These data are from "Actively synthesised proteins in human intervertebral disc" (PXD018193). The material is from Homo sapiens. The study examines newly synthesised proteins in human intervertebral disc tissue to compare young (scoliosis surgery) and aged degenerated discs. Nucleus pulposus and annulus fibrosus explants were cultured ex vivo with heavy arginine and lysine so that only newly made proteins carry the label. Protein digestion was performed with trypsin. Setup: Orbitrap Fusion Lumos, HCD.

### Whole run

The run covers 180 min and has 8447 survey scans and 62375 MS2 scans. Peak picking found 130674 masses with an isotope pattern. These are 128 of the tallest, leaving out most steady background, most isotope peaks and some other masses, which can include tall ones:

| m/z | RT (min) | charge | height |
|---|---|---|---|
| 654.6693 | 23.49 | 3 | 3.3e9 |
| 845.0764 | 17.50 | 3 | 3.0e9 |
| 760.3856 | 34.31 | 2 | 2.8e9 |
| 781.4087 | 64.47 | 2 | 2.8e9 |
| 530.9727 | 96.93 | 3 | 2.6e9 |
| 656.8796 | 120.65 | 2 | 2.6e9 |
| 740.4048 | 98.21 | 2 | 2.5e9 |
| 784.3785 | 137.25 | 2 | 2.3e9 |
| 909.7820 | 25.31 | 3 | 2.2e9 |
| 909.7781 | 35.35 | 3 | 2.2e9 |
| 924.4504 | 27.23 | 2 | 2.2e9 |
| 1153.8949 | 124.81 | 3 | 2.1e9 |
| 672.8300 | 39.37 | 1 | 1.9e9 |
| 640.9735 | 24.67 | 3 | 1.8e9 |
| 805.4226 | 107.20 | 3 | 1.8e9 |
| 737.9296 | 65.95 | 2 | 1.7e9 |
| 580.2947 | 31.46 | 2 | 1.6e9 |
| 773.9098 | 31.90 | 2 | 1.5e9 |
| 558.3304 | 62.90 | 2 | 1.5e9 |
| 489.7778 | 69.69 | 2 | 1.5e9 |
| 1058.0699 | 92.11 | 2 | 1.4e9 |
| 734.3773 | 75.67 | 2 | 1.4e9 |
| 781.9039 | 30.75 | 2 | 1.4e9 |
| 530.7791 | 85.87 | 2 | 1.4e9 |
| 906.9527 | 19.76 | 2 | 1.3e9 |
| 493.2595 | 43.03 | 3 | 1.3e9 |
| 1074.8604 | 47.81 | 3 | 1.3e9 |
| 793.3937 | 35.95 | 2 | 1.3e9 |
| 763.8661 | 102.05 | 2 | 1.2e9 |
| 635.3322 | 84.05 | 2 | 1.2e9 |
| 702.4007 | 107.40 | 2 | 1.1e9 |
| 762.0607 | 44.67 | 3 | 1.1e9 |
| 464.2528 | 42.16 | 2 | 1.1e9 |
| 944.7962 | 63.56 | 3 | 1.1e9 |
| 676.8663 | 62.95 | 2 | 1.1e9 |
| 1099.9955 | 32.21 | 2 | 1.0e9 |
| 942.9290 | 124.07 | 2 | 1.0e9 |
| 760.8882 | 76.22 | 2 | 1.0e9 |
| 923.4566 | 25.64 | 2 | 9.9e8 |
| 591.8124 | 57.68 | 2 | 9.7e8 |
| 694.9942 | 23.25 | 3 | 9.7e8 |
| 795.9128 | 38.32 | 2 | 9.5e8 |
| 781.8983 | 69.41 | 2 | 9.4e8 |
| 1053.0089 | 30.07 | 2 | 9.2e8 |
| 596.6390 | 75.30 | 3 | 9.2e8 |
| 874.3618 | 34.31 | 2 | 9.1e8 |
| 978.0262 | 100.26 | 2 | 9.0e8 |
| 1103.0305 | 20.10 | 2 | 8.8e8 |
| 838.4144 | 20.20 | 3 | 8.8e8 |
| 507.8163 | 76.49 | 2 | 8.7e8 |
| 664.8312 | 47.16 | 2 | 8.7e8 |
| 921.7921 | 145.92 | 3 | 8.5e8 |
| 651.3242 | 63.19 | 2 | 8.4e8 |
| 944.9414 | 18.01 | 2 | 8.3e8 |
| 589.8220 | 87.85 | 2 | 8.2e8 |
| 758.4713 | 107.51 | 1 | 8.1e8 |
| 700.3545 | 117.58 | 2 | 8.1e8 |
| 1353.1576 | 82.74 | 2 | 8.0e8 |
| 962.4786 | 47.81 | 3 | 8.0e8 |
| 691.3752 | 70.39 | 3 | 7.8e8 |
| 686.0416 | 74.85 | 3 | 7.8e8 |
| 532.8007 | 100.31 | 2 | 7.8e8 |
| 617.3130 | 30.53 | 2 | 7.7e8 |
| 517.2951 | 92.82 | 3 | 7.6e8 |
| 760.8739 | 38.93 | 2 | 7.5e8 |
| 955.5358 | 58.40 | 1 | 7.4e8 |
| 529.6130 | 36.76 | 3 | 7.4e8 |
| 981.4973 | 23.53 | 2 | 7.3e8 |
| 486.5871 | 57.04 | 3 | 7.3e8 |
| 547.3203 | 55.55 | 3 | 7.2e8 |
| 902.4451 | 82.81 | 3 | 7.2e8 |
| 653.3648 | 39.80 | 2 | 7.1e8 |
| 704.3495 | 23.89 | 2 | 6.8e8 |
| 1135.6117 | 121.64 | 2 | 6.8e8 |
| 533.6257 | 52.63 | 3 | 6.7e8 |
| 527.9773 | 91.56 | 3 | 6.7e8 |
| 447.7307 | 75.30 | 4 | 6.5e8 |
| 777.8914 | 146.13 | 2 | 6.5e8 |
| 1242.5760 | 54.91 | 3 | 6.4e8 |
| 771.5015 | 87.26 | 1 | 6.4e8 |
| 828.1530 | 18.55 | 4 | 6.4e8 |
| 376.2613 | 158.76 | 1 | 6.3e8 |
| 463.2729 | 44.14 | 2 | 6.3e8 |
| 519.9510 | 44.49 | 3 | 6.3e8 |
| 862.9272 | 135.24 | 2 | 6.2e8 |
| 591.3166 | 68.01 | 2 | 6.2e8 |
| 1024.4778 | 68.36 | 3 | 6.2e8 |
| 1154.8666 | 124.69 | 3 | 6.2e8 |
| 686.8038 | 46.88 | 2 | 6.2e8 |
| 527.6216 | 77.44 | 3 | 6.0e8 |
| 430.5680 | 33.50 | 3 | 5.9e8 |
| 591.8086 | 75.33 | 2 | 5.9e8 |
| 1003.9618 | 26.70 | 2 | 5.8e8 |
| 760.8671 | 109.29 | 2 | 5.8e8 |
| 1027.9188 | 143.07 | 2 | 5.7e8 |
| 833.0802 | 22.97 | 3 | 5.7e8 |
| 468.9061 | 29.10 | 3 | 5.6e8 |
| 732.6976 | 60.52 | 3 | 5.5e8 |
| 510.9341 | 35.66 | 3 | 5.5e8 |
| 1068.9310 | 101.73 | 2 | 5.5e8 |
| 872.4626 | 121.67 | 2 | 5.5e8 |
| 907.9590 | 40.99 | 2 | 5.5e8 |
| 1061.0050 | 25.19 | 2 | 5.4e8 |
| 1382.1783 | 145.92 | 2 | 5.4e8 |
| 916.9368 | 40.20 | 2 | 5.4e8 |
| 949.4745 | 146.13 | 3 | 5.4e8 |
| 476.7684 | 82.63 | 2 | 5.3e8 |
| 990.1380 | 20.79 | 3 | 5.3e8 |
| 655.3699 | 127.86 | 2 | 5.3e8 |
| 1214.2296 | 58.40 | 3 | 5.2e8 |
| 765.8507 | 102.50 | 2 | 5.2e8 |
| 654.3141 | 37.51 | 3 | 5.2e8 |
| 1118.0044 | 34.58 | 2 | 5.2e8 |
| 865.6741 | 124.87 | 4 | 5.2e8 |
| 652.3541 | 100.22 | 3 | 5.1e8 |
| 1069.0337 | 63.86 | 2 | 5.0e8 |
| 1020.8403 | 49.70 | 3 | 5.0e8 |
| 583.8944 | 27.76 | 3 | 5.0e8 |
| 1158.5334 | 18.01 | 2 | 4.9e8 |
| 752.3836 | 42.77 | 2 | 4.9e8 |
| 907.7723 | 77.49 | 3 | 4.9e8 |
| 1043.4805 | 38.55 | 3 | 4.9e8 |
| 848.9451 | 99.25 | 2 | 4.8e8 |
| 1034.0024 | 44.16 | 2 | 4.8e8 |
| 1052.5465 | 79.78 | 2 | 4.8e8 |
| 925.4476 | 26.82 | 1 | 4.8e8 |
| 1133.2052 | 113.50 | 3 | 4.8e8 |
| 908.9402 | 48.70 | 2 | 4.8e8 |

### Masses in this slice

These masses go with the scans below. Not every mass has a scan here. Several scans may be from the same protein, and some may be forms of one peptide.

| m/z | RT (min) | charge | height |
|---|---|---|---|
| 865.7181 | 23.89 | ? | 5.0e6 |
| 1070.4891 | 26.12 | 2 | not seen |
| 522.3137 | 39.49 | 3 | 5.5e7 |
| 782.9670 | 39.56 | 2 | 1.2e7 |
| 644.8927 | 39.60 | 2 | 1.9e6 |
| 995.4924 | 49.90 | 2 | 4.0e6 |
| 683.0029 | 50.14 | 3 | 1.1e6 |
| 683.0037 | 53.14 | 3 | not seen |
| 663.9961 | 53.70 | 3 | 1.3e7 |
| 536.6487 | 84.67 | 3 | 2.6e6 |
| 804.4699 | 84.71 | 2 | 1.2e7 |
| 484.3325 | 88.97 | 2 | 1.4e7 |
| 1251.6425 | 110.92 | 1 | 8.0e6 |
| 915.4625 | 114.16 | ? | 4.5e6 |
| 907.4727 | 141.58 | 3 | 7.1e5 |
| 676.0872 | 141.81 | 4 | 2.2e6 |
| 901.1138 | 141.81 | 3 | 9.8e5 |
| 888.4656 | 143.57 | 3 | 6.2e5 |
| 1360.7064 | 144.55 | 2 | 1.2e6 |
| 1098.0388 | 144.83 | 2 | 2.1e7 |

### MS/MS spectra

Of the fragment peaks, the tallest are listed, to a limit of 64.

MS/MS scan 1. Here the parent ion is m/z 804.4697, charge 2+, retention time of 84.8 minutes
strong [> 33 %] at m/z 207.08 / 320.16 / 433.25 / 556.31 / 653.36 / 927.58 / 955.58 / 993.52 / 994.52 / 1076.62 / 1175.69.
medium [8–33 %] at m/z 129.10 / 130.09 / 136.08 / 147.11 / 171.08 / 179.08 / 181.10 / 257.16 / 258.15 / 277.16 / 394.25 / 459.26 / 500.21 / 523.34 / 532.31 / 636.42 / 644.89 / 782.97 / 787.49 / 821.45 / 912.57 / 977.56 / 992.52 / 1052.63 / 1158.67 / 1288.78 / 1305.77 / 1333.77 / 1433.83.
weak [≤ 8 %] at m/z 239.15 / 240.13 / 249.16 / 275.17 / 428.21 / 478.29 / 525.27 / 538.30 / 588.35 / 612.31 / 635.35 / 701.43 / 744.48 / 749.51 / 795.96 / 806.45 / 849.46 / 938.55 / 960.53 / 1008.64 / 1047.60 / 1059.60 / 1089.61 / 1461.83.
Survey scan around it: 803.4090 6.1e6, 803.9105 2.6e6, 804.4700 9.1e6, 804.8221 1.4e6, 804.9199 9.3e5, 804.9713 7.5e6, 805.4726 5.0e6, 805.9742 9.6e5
Peptide: [Carbamyl]-YLIVVRPAPPPSQK
Estimated probability: 90%
Peak labels: 147.11 [y1], 275.17 [y2], 459.26 [y4], 556.31 [y5], 653.36 [y6], 821.45 [y8], 977.56 [y9], 1076.62 [y10], 1175.69 [y11], 588.35 [y11++], 1288.78 [y12], 644.89 [y12++], 701.43 [y13++], 207.08 [b1], 320.16 [b2], 433.25 [b3], 532.31 [b4], 787.49 [b6], 955.58 [b8], 478.29 [b8++], 1052.63 [b9], 1333.77 [b12], 1461.83 [b13], 129.10 [y1-H2O], 130.09 [y1-NH3], 257.16 [y2-H2O], 258.15 [y2-NH3], 538.30 [y5-H2O], 635.35 [y6-H2O], 960.53 [y9-NH3], 1059.60 [y10-NH3], 1158.67 [y11-NH3], 938.55 [b8-NH3], 179.08 [a1], 927.58 [a8], 1305.77 [a12], 1433.83 [a13], 795.96 [precursor-NH3++], 136.08 [immonium Y]

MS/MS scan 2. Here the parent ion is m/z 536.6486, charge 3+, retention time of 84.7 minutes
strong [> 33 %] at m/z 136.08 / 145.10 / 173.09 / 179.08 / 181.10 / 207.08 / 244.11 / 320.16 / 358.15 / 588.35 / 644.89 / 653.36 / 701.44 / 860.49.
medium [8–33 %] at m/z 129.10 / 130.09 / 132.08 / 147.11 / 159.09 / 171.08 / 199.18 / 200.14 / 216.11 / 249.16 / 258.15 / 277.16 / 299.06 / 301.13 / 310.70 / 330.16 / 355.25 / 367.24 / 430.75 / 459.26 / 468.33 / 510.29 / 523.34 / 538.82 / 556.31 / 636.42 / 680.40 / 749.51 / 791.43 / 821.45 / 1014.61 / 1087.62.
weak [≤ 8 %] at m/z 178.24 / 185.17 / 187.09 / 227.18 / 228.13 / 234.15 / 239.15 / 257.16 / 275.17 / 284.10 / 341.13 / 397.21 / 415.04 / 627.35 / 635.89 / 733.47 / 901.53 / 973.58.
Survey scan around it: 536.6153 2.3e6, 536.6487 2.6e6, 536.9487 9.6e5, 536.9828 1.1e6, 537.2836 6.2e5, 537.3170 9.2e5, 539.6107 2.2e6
Same neutral mass as scan 1, at another charge and at about the same time. Recurring here: that scan's y2, y4, y5, y6, y8, y11++, y12++ and y13++.
Peptide: [Carbamyl]-YLIVVRPAPPPSQK
Estimated probability: 85%
Peak labels: 147.11 [y1], 275.17 [y2], 459.26 [y4], 556.31 [y5], 653.36 [y6], 821.45 [y8], 538.82 [y10++], 588.35 [y11++], 644.89 [y12++], 701.44 [y13++], 207.08 [b1], 320.16 [b2], 129.10 [y1-H2O], 130.09 [y1-NH3], 257.16 [y2-H2O], 258.15 [y2-NH3], 173.09 [y3-NH3++], 635.89 [y12-H2O++], 179.08 [a1], 199.18 [internal LI-CO], 227.18 [internal LI], 355.25 [internal VVR], 468.33 [internal IVVR], 136.08 [immonium Y]

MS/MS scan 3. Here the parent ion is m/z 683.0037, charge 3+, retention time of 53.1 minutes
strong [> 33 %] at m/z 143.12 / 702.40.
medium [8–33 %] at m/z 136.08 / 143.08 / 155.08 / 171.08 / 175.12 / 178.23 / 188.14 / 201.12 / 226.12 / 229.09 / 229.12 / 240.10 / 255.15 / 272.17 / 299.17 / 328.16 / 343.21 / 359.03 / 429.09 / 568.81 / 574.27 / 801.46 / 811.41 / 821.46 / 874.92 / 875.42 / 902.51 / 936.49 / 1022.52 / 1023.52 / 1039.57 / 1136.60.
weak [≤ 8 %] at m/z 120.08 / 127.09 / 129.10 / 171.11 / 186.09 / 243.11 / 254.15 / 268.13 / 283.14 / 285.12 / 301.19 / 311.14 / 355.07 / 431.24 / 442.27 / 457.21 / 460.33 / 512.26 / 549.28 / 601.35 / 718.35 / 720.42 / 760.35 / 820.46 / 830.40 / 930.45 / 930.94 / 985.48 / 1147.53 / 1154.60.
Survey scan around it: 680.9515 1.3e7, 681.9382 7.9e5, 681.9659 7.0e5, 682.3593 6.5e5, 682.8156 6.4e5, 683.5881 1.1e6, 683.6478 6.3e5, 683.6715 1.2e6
Peptide: [Carbamidomethyl]-IQSTYDQDHTVPAYVPR
Estimated probability: 90%
Peak labels: 175.12 [y1], 272.17 [y2], 702.40 [y6], 801.46 [y7], 902.51 [y8], 1039.57 [y9], 1154.60 [y10], 874.92 [y15++], 171.11 [b1], 299.17 [b2], 255.15 [y2-NH3], 143.12 [a1], 201.12 [internal TV], 136.08 [immonium Y], 875.42 [y15++ isotope]

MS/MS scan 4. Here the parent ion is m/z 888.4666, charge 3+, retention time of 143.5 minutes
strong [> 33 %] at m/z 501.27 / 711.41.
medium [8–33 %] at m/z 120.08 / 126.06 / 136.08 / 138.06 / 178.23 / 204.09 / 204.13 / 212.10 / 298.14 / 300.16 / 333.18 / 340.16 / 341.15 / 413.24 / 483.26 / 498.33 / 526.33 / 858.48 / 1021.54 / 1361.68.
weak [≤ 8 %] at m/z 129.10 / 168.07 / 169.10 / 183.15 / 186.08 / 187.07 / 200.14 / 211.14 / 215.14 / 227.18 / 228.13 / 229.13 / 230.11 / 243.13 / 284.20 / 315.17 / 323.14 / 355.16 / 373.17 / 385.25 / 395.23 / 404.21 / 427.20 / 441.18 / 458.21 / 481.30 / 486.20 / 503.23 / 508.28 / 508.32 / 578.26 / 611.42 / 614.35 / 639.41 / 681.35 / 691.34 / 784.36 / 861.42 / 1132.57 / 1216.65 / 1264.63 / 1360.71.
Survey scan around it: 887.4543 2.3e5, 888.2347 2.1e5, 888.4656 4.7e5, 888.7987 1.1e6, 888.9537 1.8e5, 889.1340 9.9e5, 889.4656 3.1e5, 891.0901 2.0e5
Peptide: LEGLLLGYGSNVSPNQYFPLPAEGK
Estimated probability: 99%
Peak labels: 204.13 [y2], 333.18 [y3], 404.21 [y4], 501.27 [y5], 614.35 [y6], 711.41 [y7], 858.48 [y8], 1021.54 [y9], 1360.71 [y12], 243.13 [b2], 300.16 [b3], 413.24 [b4], 526.33 [b5], 639.41 [b6], 1216.65 [b12], 129.10 [y1-H2O], 315.17 [y3-H2O], 483.26 [y5-H2O], 1132.57 [y10-NH3], 395.23 [b4-H2O], 508.32 [b5-H2O], 215.14 [a2], 385.25 [a4], 498.33 [a5], 611.42 [a6], 169.10 [internal PA], 183.15 [internal PL-CO], 187.07 [internal EG], 211.14 [internal PL], 212.10 [internal PN], 227.18 [internal LL], 284.20 [internal GLL], 298.14 [internal PAE], 340.16 [internal PNQ], 355.16 [internal PAEG], 427.20 [internal SPNQ], 503.23 [internal PNQY], 508.28 [internal PLPAE], 120.08 [immonium F], 136.08 [immonium Y]

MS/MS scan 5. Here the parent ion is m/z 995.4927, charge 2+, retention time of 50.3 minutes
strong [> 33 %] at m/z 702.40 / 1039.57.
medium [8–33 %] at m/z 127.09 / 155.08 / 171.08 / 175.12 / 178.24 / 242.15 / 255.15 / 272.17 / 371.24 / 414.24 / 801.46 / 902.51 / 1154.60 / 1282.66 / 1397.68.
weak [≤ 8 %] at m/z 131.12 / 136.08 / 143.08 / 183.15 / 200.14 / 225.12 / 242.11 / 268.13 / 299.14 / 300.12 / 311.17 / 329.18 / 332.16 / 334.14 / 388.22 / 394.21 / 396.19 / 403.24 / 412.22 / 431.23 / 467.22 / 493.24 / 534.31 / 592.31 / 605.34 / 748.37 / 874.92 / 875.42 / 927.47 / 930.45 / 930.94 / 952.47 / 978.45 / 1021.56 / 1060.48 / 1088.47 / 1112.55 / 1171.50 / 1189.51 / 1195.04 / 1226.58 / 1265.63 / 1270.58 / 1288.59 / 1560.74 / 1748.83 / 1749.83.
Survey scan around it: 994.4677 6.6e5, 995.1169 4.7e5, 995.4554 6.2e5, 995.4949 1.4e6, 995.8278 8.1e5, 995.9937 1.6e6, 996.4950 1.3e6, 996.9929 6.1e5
Relative to scan 3, this peptide measures about 57.02 Da lighter. Recurring here: that scan's y1, y2, y6, y7, y8, y9, y10 and y15++. Moved by the same mass: scan 3's b2 to 242.15.
Peptide: IQSTYDQDHTVPAYVPR
Estimated probability: 99%
Peak labels: 175.12 [y1], 272.17 [y2], 371.24 [y3], 534.31 [y4], 605.34 [y5], 702.40 [y6], 801.46 [y7], 902.51 [y8], 1039.57 [y9], 1154.60 [y10], 1282.66 [y11], 1397.68 [y12], 1560.74 [y13], 1748.83 [y15], 874.92 [y15++], 242.15 [b2], 329.18 [b3], 1088.47 [b9], 1189.51 [b10], 1288.59 [b11], 255.15 [y2-NH3], 1021.56 [y9-H2O], 1265.63 [y11-NH3], 225.12 [b2-NH3], 311.17 [b3-H2O], 412.22 [b4-H2O], 1171.50 [b10-H2O], 1270.58 [b11-H2O], 1060.48 [a9], 332.16 [internal PAY], 431.23 [internal VPAY], 136.08 [immonium Y], 875.42 [y15++ isotope], 1749.83 [y15 isotope]

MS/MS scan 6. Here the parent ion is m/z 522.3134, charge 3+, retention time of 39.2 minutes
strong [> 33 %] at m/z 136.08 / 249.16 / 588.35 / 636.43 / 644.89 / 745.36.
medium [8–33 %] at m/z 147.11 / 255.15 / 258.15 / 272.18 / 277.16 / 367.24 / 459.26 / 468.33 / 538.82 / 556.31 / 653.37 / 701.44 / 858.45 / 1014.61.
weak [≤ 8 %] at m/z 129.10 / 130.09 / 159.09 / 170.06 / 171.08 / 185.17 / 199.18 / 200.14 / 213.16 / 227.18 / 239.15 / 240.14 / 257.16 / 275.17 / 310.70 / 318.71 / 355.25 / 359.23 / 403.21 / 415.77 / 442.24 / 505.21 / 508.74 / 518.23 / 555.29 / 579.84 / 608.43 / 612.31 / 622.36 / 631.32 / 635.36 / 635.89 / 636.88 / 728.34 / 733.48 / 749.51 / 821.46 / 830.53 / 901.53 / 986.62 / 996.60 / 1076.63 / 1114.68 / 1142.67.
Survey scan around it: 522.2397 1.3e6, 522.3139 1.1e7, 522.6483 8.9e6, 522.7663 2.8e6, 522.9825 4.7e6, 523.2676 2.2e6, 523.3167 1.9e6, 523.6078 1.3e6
Against scan 2, this peptide measures about 43.01 Da lighter. Shared peaks include that scan's y4, y5, y6, y8, y10++, y11++, y12++ and y13++. Moved by the same mass: that scan's b2 to 277.16.
Peptide: YLIVVRPAPPPSQK
Estimated probability: 99%
Peak labels: 147.11 [y1], 275.17 [y2], 459.26 [y4], 556.31 [y5], 653.37 [y6], 821.46 [y8], 1076.63 [y10], 538.82 [y10++], 588.35 [y11++], 644.89 [y12++], 701.44 [y13++], 277.16 [b2], 129.10 [y1-H2O], 130.09 [y1-NH3], 257.16 [y2-H2O], 258.15 [y2-NH3], 635.36 [y6-H2O], 579.84 [y11-NH3++], 635.89 [y12-H2O++], 636.88 [b12-H2O++], 249.16 [a2], 185.17 [internal IV-CO], 199.18 [internal LI-CO], 213.16 [internal IV], 227.18 [internal LI], 355.25 [internal VVR], 468.33 [internal IVVR], 136.08 [immonium Y]
Probably co-isolated: WINLDNNR/2 at m/z 522.76, with 403.21 [y3], 518.23 [y4], 631.32 [y5], 745.36 [y6], 858.45 [y7]

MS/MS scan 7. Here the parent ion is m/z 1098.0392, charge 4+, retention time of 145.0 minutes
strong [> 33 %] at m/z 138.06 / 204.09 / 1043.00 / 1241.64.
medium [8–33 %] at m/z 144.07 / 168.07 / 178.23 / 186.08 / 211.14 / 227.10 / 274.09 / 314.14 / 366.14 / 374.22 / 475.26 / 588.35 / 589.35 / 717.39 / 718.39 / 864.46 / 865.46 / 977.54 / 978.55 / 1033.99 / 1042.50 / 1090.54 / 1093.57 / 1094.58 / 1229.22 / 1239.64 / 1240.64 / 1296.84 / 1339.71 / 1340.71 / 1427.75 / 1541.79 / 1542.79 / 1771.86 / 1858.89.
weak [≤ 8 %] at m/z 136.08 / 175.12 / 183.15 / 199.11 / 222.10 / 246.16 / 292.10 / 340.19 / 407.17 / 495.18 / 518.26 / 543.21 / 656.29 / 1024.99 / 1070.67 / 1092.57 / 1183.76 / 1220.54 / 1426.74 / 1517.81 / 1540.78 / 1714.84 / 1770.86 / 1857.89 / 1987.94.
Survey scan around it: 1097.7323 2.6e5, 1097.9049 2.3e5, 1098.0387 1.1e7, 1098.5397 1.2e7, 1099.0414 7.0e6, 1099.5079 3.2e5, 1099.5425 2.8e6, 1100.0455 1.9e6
Peptide: none found

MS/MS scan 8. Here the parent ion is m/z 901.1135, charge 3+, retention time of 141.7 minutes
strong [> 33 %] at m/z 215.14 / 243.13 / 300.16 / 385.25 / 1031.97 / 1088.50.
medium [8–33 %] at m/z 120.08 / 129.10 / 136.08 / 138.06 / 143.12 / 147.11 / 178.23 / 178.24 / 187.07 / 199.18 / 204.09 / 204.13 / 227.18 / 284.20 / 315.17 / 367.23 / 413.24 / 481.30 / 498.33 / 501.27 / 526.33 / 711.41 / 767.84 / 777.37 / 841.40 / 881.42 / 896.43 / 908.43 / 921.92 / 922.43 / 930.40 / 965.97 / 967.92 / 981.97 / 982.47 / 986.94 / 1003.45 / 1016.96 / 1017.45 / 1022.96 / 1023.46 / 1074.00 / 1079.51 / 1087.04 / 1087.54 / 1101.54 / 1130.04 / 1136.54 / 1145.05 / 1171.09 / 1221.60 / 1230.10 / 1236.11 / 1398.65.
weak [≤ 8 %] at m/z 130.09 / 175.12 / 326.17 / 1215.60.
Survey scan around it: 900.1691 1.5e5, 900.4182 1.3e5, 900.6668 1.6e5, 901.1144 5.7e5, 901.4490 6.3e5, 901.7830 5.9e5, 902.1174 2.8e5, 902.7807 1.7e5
Peptide: no confident match

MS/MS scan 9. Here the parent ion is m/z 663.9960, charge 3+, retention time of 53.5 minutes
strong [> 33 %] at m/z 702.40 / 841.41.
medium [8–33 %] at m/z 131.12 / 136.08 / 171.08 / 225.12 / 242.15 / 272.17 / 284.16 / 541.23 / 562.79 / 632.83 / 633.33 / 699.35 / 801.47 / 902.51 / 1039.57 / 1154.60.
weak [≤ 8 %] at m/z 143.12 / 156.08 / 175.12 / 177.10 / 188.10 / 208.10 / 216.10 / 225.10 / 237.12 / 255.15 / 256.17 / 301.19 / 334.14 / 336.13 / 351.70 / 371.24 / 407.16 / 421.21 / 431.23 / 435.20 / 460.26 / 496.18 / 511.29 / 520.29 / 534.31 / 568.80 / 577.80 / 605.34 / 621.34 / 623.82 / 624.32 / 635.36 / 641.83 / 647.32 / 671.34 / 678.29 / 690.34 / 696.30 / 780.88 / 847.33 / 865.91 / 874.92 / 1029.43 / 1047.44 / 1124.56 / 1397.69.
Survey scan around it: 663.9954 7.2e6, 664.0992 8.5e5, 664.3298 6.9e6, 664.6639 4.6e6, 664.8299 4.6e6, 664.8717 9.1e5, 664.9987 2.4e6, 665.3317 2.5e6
The same neutral mass as scan 5, in a different charge state, but 3 min later. The peaks in common include scan 5's y5, y6, y7, y8, y9, y10, y12 and y15++.
Peptide: IQSTYDQDHTVPAYVPR
Estimated probability: 99%
Peak labels: 175.12 [y1], 272.17 [y2], 371.24 [y3], 534.31 [y4], 605.34 [y5], 702.40 [y6], 351.70 [y6++], 801.47 [y7], 902.51 [y8], 1039.57 [y9], 520.29 [y9++], 1154.60 [y10], 577.80 [y10++], 641.83 [y11++], 1397.69 [y12], 699.35 [y12++], 780.88 [y13++], 874.92 [y15++], 242.15 [b2], 255.15 [y2-NH3], 511.29 [y9-H2O++], 568.80 [y10-H2O++], 632.83 [y11-H2O++], 633.33 [y11-NH3++], 690.34 [y12-H2O++], 865.91 [y15-H2O++], 225.12 [b2-NH3], 301.19 [a3], 188.10 [internal QS-CO], 216.10 [internal QS], 407.16 [internal YDQ], 431.23 [internal VPAY], 496.18 [internal DQDH], 136.08 [immonium Y]

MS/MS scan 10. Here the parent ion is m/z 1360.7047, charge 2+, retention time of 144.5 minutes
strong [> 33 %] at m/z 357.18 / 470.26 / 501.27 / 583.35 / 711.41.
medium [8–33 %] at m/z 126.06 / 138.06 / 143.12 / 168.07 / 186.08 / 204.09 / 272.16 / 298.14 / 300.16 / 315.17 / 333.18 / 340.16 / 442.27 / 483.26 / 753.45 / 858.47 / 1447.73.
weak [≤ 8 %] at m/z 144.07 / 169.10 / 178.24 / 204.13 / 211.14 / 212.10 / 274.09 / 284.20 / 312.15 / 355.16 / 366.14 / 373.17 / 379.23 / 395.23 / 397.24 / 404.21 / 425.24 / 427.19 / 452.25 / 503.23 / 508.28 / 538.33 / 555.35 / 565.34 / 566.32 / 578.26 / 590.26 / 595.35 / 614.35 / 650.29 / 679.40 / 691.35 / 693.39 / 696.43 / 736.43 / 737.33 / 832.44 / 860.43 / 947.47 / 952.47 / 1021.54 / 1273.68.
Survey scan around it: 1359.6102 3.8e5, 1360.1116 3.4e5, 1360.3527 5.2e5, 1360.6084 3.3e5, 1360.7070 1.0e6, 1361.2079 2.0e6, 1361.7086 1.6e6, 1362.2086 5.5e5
Relative to scan 4, this peptide measures about 57.02 Da heavier. Recurring here: scan 4's y2, y3, y4, y5, y6, y7, y8 and y9. Shifted by that mass: scan 4's b2 to 300.16, b3 to 357.18, b4 to 470.26, b5 to 583.35, b6 to 696.43.
Peptide: [Carbamidomethyl]-LEGLLLGYGSNVSPNQYFPLPAEGK
Estimated probability: 70%
Next best: LE[Carbamidomethyl]GLLLGYGSNVSPNQYFPLPAEGK (prob. 5%)
These differ only in where the modification sits.
Peak labels under the best match: 204.13 [y2], 333.18 [y3], 404.21 [y4], 501.27 [y5], 614.35 [y6], 711.41 [y7], 858.47 [y8], 1021.54 [y9], 1447.73 [y13], 300.16 [b2], 357.18 [b3], 470.26 [b4], 583.35 [b5], 696.43 [b6], 753.45 [b7], 1273.68 [b12], 315.17 [y3-H2O], 483.26 [y5-H2O], 693.39 [y7-H2O], 452.25 [b4-H2O], 565.34 [b5-H2O], 143.12 [a1], 272.16 [a2], 442.27 [a4], 555.35 [a5], 169.10 [internal PA], 211.14 [internal PL], 212.10 [internal PN], 284.20 [internal GLL], 298.14 [internal PAE], 340.16 [internal PNQ], 355.16 [internal PAEG], 379.23 [internal PLPA], 427.19 [internal SPNQ], 503.23 [internal PNQY], 508.28 [internal PLPAE], 650.29 [internal PNQYF]

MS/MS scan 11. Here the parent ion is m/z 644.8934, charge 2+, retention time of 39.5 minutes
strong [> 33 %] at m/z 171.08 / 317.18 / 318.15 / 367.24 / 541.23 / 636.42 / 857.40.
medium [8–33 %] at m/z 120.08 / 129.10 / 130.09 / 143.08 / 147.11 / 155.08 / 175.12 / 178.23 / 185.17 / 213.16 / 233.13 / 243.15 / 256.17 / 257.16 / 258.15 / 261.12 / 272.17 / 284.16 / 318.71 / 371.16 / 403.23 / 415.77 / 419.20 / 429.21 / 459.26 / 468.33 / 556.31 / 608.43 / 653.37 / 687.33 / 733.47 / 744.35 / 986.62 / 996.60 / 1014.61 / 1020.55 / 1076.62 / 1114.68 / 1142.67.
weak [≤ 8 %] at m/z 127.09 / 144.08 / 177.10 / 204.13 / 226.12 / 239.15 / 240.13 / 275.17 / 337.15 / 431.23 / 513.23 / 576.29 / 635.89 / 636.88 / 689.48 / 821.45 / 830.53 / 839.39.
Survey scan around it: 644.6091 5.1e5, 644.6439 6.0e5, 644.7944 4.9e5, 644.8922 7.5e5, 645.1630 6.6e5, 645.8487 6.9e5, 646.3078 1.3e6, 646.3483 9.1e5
Compared with scan 6, this peptide measures about 276.15 Da lighter. Shared peaks include scan 6's y1, y2, y4, y5, y6, y8 and y10.
Peptide: IVVRPAPPPSQK
Estimated probability: 99%
Peak labels: 147.11 [y1], 275.17 [y2], 459.26 [y4], 556.31 [y5], 653.37 [y6], 821.45 [y8], 1076.62 [y10], 213.16 [b2], 468.33 [b4], 636.42 [b6], 318.71 [b6++], 733.47 [b7], 367.24 [b7++], 830.53 [b8], 415.77 [b8++], 1014.61 [b10], 1142.67 [b11], 129.10 [y1-H2O], 130.09 [y1-NH3], 257.16 [y2-H2O], 258.15 [y2-NH3], 996.60 [b10-H2O], 185.17 [a2], 608.43 [a6], 986.62 [a10], 1114.68 [a11], 635.89 [precursor-H2O++]

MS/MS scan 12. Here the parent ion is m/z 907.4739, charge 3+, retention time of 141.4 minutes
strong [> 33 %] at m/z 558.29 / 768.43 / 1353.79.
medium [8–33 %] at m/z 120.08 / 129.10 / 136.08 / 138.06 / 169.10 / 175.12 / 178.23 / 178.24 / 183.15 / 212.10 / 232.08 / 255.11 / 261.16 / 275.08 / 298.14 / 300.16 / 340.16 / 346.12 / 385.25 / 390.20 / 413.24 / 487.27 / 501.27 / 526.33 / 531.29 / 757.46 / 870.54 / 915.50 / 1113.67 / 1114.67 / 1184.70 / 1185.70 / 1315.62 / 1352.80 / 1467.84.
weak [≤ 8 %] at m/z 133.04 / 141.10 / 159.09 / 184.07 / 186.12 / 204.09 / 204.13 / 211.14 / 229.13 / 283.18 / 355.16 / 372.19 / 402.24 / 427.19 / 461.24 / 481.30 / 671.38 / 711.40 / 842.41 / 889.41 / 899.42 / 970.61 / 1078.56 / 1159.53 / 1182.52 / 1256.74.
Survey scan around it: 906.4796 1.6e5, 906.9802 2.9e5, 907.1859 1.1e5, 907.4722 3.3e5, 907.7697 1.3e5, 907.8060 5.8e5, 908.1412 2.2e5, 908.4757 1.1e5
Peptide: LEGLLLGYGSNVSPNQYFPLPAE[Carbamidomethyl]GK
Estimated probability: 35%
Next best: LEGLLLGYGSNVSPNQYFPLPAEGK[Carbamidomethyl] (prob. 5%)
These differ only in where the modification sits.
Peak labels under the best match: 204.13 [y2], 390.20 [y3], 461.24 [y4], 558.29 [y5], 671.38 [y6], 768.43 [y7], 915.50 [y8], 1078.56 [y9], 300.16 [b3], 413.24 [b4], 526.33 [b5], 129.10 [y1-H2O], 186.12 [y2-H2O], 372.19 [y3-H2O], 385.25 [a4], 340.16 [internal PNQ], 355.16 [internal PAE[Carbamidomethyl]], 427.19 [internal SPNQ], 120.08 [immonium F], 136.08 [immonium Y]

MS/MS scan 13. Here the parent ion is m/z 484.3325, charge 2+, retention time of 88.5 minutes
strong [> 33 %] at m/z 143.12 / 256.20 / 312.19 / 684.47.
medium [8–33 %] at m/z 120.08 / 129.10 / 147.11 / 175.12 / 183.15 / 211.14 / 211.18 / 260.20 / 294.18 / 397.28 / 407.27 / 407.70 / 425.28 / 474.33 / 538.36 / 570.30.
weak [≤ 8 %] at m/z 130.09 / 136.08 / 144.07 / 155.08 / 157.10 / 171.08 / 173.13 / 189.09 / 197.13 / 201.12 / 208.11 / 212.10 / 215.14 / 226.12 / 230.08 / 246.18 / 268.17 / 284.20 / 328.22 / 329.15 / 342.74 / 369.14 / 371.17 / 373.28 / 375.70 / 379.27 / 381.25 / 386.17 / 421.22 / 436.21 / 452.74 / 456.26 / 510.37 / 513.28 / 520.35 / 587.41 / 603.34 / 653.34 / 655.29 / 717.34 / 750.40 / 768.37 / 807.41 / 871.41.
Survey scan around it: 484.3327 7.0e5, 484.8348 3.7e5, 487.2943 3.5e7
Peptide: [Carbamidomethyl]-LIPITIIK
Estimated probability: 70%
Peak labels: 147.11 [y1], 260.20 [y2], 373.28 [y3], 474.33 [y4], 587.41 [y5], 684.47 [y6], 342.74 [y6++], 284.20 [b2], 381.25 [b3], 129.10 [y1-H2O], 130.09 [y1-NH3], 143.12 [a1], 256.20 [a2], 183.15 [internal IP-CO], 197.13 [internal IT-H2O], 211.14 [internal IP], 215.14 [internal IT], 294.18 [internal PIT-H2O], 312.19 [internal PIT], 328.22 [internal ITI], 425.28 [internal IPIT], 538.36 [internal PITII]

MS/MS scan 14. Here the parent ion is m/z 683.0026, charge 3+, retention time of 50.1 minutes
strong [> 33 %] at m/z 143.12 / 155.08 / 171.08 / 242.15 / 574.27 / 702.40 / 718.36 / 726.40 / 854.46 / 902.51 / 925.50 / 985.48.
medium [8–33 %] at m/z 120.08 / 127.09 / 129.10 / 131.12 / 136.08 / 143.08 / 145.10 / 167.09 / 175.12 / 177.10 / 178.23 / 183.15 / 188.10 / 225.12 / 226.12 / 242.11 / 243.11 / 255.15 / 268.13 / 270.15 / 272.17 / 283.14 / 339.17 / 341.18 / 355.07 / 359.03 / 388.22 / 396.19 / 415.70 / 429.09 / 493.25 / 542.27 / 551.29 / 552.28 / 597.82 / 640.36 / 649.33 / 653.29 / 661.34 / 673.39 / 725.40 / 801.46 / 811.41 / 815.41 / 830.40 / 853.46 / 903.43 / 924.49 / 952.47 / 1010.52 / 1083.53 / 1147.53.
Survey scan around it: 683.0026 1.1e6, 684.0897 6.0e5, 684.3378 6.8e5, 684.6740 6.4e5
Peptide: IQSTYDQDH[Carbamidomethyl]TVPAYVPR
Estimated probability: 30%
Peak labels: 175.12 [y1], 272.17 [y2], 702.40 [y6], 801.46 [y7], 902.51 [y8], 903.43 [y15++], 242.15 [b2], 255.15 [y2-NH3], 661.34 [y11-H2O++], 225.12 [b2-NH3], 136.08 [immonium Y]

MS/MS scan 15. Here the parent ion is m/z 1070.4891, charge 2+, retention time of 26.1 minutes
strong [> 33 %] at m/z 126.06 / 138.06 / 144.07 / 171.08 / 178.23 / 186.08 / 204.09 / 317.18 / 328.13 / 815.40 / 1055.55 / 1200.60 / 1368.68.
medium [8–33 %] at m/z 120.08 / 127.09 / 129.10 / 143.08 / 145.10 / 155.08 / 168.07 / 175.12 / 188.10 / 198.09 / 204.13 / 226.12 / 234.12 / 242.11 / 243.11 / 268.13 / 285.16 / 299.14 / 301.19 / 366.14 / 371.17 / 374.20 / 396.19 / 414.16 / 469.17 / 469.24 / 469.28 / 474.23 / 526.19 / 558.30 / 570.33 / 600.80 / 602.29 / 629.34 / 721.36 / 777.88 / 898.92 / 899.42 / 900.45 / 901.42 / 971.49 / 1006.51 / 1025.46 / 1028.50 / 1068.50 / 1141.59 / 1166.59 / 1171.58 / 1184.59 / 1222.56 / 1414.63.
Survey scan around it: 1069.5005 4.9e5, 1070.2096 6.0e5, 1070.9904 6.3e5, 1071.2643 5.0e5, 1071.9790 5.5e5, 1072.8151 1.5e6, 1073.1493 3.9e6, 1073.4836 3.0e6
Peptide: SPEPTWTTPAPGK and O-linked sugar of composition HexNAc3Hex1 (+771.291 Da), position not fixed by the fragments
Estimated probability: 90%
Peak labels: 204.13 [y2], 301.19 [y3], 469.28 [y5], 570.33 [y6], 1055.55 [y10], 1184.59 [y11], 1068.50 [b10], 129.10 [y1-H2O], 1166.59 [y11-H2O], 138.06 [ox HexNAc fragment], 144.07 [ox HexNAc fragment], 168.07 [ox HexNAc-2H2O], 186.08 [ox HexNAc-H2O], 204.09 [ox HexNAc], 366.14 [ox HexHexNAc], 1368.68 [Y0], 226.12 [internal APG]

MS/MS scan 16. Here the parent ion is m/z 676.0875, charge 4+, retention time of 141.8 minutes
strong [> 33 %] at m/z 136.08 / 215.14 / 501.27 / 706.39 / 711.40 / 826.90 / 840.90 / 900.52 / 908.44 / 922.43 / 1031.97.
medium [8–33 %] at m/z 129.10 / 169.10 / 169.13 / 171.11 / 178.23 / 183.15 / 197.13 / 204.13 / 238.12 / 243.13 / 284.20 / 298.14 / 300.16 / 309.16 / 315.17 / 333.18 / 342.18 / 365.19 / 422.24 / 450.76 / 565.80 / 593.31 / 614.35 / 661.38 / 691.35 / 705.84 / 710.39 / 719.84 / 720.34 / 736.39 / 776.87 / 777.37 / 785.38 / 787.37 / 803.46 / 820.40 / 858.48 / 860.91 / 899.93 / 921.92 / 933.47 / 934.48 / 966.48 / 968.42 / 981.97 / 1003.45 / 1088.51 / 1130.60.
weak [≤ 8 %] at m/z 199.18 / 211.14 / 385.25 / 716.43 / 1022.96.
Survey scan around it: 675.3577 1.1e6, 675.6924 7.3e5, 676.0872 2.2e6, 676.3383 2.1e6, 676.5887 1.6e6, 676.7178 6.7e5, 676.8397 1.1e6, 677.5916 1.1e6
Peptide: not identified

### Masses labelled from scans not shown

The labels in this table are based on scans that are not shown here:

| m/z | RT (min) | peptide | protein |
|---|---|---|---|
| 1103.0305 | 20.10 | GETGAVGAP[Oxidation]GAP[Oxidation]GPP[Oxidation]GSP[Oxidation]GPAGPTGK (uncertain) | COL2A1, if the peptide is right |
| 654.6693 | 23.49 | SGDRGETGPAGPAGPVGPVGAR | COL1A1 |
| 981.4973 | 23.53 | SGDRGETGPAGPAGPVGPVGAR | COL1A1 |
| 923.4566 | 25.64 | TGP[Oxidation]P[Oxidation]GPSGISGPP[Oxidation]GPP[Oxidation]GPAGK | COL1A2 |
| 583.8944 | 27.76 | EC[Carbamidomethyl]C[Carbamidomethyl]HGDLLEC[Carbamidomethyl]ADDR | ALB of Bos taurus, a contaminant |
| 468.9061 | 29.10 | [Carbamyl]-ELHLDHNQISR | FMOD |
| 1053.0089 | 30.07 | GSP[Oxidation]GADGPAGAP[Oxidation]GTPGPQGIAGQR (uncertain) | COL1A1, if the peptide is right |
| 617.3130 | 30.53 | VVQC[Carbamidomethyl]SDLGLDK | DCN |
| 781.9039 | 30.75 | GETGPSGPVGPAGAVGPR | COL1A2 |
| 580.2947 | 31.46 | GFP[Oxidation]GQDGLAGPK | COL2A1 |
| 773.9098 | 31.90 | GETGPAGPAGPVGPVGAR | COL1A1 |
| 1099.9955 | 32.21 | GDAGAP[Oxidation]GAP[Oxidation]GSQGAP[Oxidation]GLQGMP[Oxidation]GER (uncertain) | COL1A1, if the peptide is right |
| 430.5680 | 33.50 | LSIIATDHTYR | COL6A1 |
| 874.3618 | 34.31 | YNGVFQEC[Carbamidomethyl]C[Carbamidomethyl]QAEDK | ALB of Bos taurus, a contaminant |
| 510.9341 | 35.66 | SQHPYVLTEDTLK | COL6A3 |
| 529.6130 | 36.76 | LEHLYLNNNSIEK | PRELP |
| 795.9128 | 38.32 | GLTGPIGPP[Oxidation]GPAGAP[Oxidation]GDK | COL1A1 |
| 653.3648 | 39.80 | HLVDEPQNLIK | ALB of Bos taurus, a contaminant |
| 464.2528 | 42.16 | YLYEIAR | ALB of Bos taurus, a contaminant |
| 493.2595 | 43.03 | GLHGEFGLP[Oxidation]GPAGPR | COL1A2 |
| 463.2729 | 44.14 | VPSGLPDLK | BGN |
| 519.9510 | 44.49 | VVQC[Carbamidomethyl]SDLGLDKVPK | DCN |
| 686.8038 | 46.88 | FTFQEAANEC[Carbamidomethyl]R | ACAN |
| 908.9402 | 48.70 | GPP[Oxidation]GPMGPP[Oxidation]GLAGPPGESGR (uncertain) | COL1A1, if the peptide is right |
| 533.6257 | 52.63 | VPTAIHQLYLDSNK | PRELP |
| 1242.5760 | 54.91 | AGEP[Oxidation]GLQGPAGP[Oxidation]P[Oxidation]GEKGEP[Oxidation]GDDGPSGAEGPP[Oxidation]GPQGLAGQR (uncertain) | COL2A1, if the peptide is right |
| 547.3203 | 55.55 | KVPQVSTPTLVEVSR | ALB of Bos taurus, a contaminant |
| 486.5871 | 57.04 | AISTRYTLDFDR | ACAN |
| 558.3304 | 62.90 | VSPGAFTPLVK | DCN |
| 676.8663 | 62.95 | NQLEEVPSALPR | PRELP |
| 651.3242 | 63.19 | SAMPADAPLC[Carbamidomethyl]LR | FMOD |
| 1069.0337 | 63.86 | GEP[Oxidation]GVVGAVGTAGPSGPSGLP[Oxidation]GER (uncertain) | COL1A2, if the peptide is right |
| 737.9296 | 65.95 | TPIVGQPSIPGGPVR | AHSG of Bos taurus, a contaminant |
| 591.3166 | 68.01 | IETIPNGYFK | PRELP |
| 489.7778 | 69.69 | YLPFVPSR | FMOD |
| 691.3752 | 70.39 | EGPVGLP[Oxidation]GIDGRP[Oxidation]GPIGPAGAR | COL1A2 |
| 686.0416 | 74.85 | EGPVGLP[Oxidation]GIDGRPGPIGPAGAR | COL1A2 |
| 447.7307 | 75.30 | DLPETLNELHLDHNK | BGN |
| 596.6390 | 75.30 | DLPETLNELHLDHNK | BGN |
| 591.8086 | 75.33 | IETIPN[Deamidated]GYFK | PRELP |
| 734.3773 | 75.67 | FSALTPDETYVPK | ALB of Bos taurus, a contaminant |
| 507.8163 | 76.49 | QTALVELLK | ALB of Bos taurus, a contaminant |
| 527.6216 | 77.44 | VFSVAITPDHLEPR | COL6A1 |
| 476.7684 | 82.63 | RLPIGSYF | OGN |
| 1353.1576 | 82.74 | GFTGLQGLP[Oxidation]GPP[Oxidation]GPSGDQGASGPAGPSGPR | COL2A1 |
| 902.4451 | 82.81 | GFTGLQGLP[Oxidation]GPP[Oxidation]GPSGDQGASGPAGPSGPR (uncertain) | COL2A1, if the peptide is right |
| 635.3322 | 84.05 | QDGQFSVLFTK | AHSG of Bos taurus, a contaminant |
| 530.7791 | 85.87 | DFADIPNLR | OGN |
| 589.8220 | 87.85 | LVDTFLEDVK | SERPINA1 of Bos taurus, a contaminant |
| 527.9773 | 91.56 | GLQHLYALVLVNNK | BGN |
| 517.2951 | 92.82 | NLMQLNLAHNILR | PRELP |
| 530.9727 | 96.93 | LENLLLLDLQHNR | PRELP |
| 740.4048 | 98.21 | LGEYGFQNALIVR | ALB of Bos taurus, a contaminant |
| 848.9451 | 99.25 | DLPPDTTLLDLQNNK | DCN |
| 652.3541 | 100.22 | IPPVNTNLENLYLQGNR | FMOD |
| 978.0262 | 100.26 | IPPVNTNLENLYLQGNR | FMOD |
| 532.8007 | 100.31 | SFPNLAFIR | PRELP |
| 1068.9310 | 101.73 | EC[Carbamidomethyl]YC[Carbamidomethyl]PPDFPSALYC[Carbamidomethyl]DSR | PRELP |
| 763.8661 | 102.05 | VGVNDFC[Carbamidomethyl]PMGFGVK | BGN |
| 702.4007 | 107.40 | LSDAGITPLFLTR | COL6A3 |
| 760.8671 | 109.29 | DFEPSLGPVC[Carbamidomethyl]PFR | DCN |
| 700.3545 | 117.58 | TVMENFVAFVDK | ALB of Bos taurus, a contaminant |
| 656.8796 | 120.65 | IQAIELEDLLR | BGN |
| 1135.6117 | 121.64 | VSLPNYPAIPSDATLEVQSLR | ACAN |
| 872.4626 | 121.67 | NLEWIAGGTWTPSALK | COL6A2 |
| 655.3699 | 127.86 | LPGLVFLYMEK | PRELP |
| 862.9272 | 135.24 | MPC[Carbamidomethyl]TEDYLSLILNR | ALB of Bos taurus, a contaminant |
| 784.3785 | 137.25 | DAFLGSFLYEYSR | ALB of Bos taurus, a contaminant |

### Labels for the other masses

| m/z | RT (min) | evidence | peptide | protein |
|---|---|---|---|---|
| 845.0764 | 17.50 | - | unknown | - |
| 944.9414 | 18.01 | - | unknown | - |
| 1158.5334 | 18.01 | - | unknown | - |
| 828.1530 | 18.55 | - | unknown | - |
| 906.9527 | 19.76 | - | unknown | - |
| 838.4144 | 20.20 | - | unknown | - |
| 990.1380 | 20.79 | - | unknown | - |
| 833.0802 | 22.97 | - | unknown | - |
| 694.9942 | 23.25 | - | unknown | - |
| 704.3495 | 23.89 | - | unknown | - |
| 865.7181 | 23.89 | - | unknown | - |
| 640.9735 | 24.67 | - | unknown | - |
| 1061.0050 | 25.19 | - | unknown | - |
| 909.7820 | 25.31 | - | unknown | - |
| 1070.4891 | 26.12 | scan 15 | SPEPTWTTPAPGK + O-linked sugar of composition HexNAc3Hex1 (+771.291 Da) (site open) | ABI3BP |
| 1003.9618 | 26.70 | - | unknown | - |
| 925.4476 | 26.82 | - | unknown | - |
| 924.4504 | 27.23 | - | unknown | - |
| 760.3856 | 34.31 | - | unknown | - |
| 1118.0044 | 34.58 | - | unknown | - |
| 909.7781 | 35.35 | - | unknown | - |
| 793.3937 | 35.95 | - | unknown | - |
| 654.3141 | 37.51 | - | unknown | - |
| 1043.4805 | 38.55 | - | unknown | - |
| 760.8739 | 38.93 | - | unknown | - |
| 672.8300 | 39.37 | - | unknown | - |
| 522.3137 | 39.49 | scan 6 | YLIVVRPAPPPSQK | ABI3BP |
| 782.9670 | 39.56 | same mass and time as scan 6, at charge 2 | YLIVVRPAPPPSQK | ABI3BP |
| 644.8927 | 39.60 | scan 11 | IVVRPAPPPSQK | ABI3BP |
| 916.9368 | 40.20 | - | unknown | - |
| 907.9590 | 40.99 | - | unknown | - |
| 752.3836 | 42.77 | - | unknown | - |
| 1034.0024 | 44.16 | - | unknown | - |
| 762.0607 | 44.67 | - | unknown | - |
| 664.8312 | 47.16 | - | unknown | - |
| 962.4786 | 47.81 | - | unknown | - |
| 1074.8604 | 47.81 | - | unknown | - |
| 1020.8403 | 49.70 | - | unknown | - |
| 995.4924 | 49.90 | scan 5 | IQSTYDQDHTVPAYVPR | ABI3BP |
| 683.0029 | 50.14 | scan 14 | IQSTYDQDH[Carbamidomethyl]TVPAYVPR (only a guess) | ABI3BP, if the peptide is right |
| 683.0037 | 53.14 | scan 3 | [Carbamidomethyl]-IQSTYDQDHTVPAYVPR | ABI3BP |
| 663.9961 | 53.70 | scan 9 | IQSTYDQDHTVPAYVPR | ABI3BP |
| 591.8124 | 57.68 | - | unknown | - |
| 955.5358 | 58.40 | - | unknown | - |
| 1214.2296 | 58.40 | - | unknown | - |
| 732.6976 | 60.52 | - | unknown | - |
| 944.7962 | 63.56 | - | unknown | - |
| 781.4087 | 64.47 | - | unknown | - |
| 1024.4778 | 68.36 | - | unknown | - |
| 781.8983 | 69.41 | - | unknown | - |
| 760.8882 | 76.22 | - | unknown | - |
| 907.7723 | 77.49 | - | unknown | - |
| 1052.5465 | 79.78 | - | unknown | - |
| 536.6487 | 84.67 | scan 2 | [Carbamyl]-YLIVVRPAPPPSQK | ABI3BP |
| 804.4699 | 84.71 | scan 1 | [Carbamyl]-YLIVVRPAPPPSQK | ABI3BP |
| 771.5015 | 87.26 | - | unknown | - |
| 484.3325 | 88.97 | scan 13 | [Carbamidomethyl]-LIPITIIK (uncertain) | ABI3BP, if the peptide is right |
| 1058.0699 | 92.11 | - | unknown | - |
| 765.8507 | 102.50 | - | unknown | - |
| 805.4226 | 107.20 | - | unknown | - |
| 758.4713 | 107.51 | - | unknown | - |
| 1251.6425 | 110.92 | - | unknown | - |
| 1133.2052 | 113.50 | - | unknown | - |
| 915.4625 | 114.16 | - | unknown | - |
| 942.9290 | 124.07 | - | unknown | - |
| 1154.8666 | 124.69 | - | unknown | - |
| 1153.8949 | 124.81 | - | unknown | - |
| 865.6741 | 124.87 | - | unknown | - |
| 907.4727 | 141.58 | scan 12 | LEGLLLGYGSNVSPNQYFPLPAE[Carbamidomethyl]GK (only a guess) | ABI3BP, if the peptide is right |
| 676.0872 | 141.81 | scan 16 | unknown | - |
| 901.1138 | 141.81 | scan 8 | unknown | - |
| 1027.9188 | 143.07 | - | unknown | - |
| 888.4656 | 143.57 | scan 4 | LEGLLLGYGSNVSPNQYFPLPAEGK | ABI3BP |
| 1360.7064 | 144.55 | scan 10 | [Carbamidomethyl]-LEGLLLGYGSNVSPNQYFPLPAEGK (uncertain) | ABI3BP, if the peptide is right |
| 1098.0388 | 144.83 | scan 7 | unknown | - |
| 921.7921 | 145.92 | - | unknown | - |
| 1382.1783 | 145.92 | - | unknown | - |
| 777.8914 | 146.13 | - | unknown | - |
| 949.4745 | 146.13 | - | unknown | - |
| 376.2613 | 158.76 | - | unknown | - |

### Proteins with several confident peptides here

- Scans 1, 2, 3, 4, 5, 6, 9, 11 and 15: 5 peptides of Target of Nesh-SH3 (ABI3BP, Q7Z7G0). These scans cover residues 56-80, 92-105, 222-238 and 492-504 of its 1068 residues. Scans 10, 12, 13 and 14 may belong here too.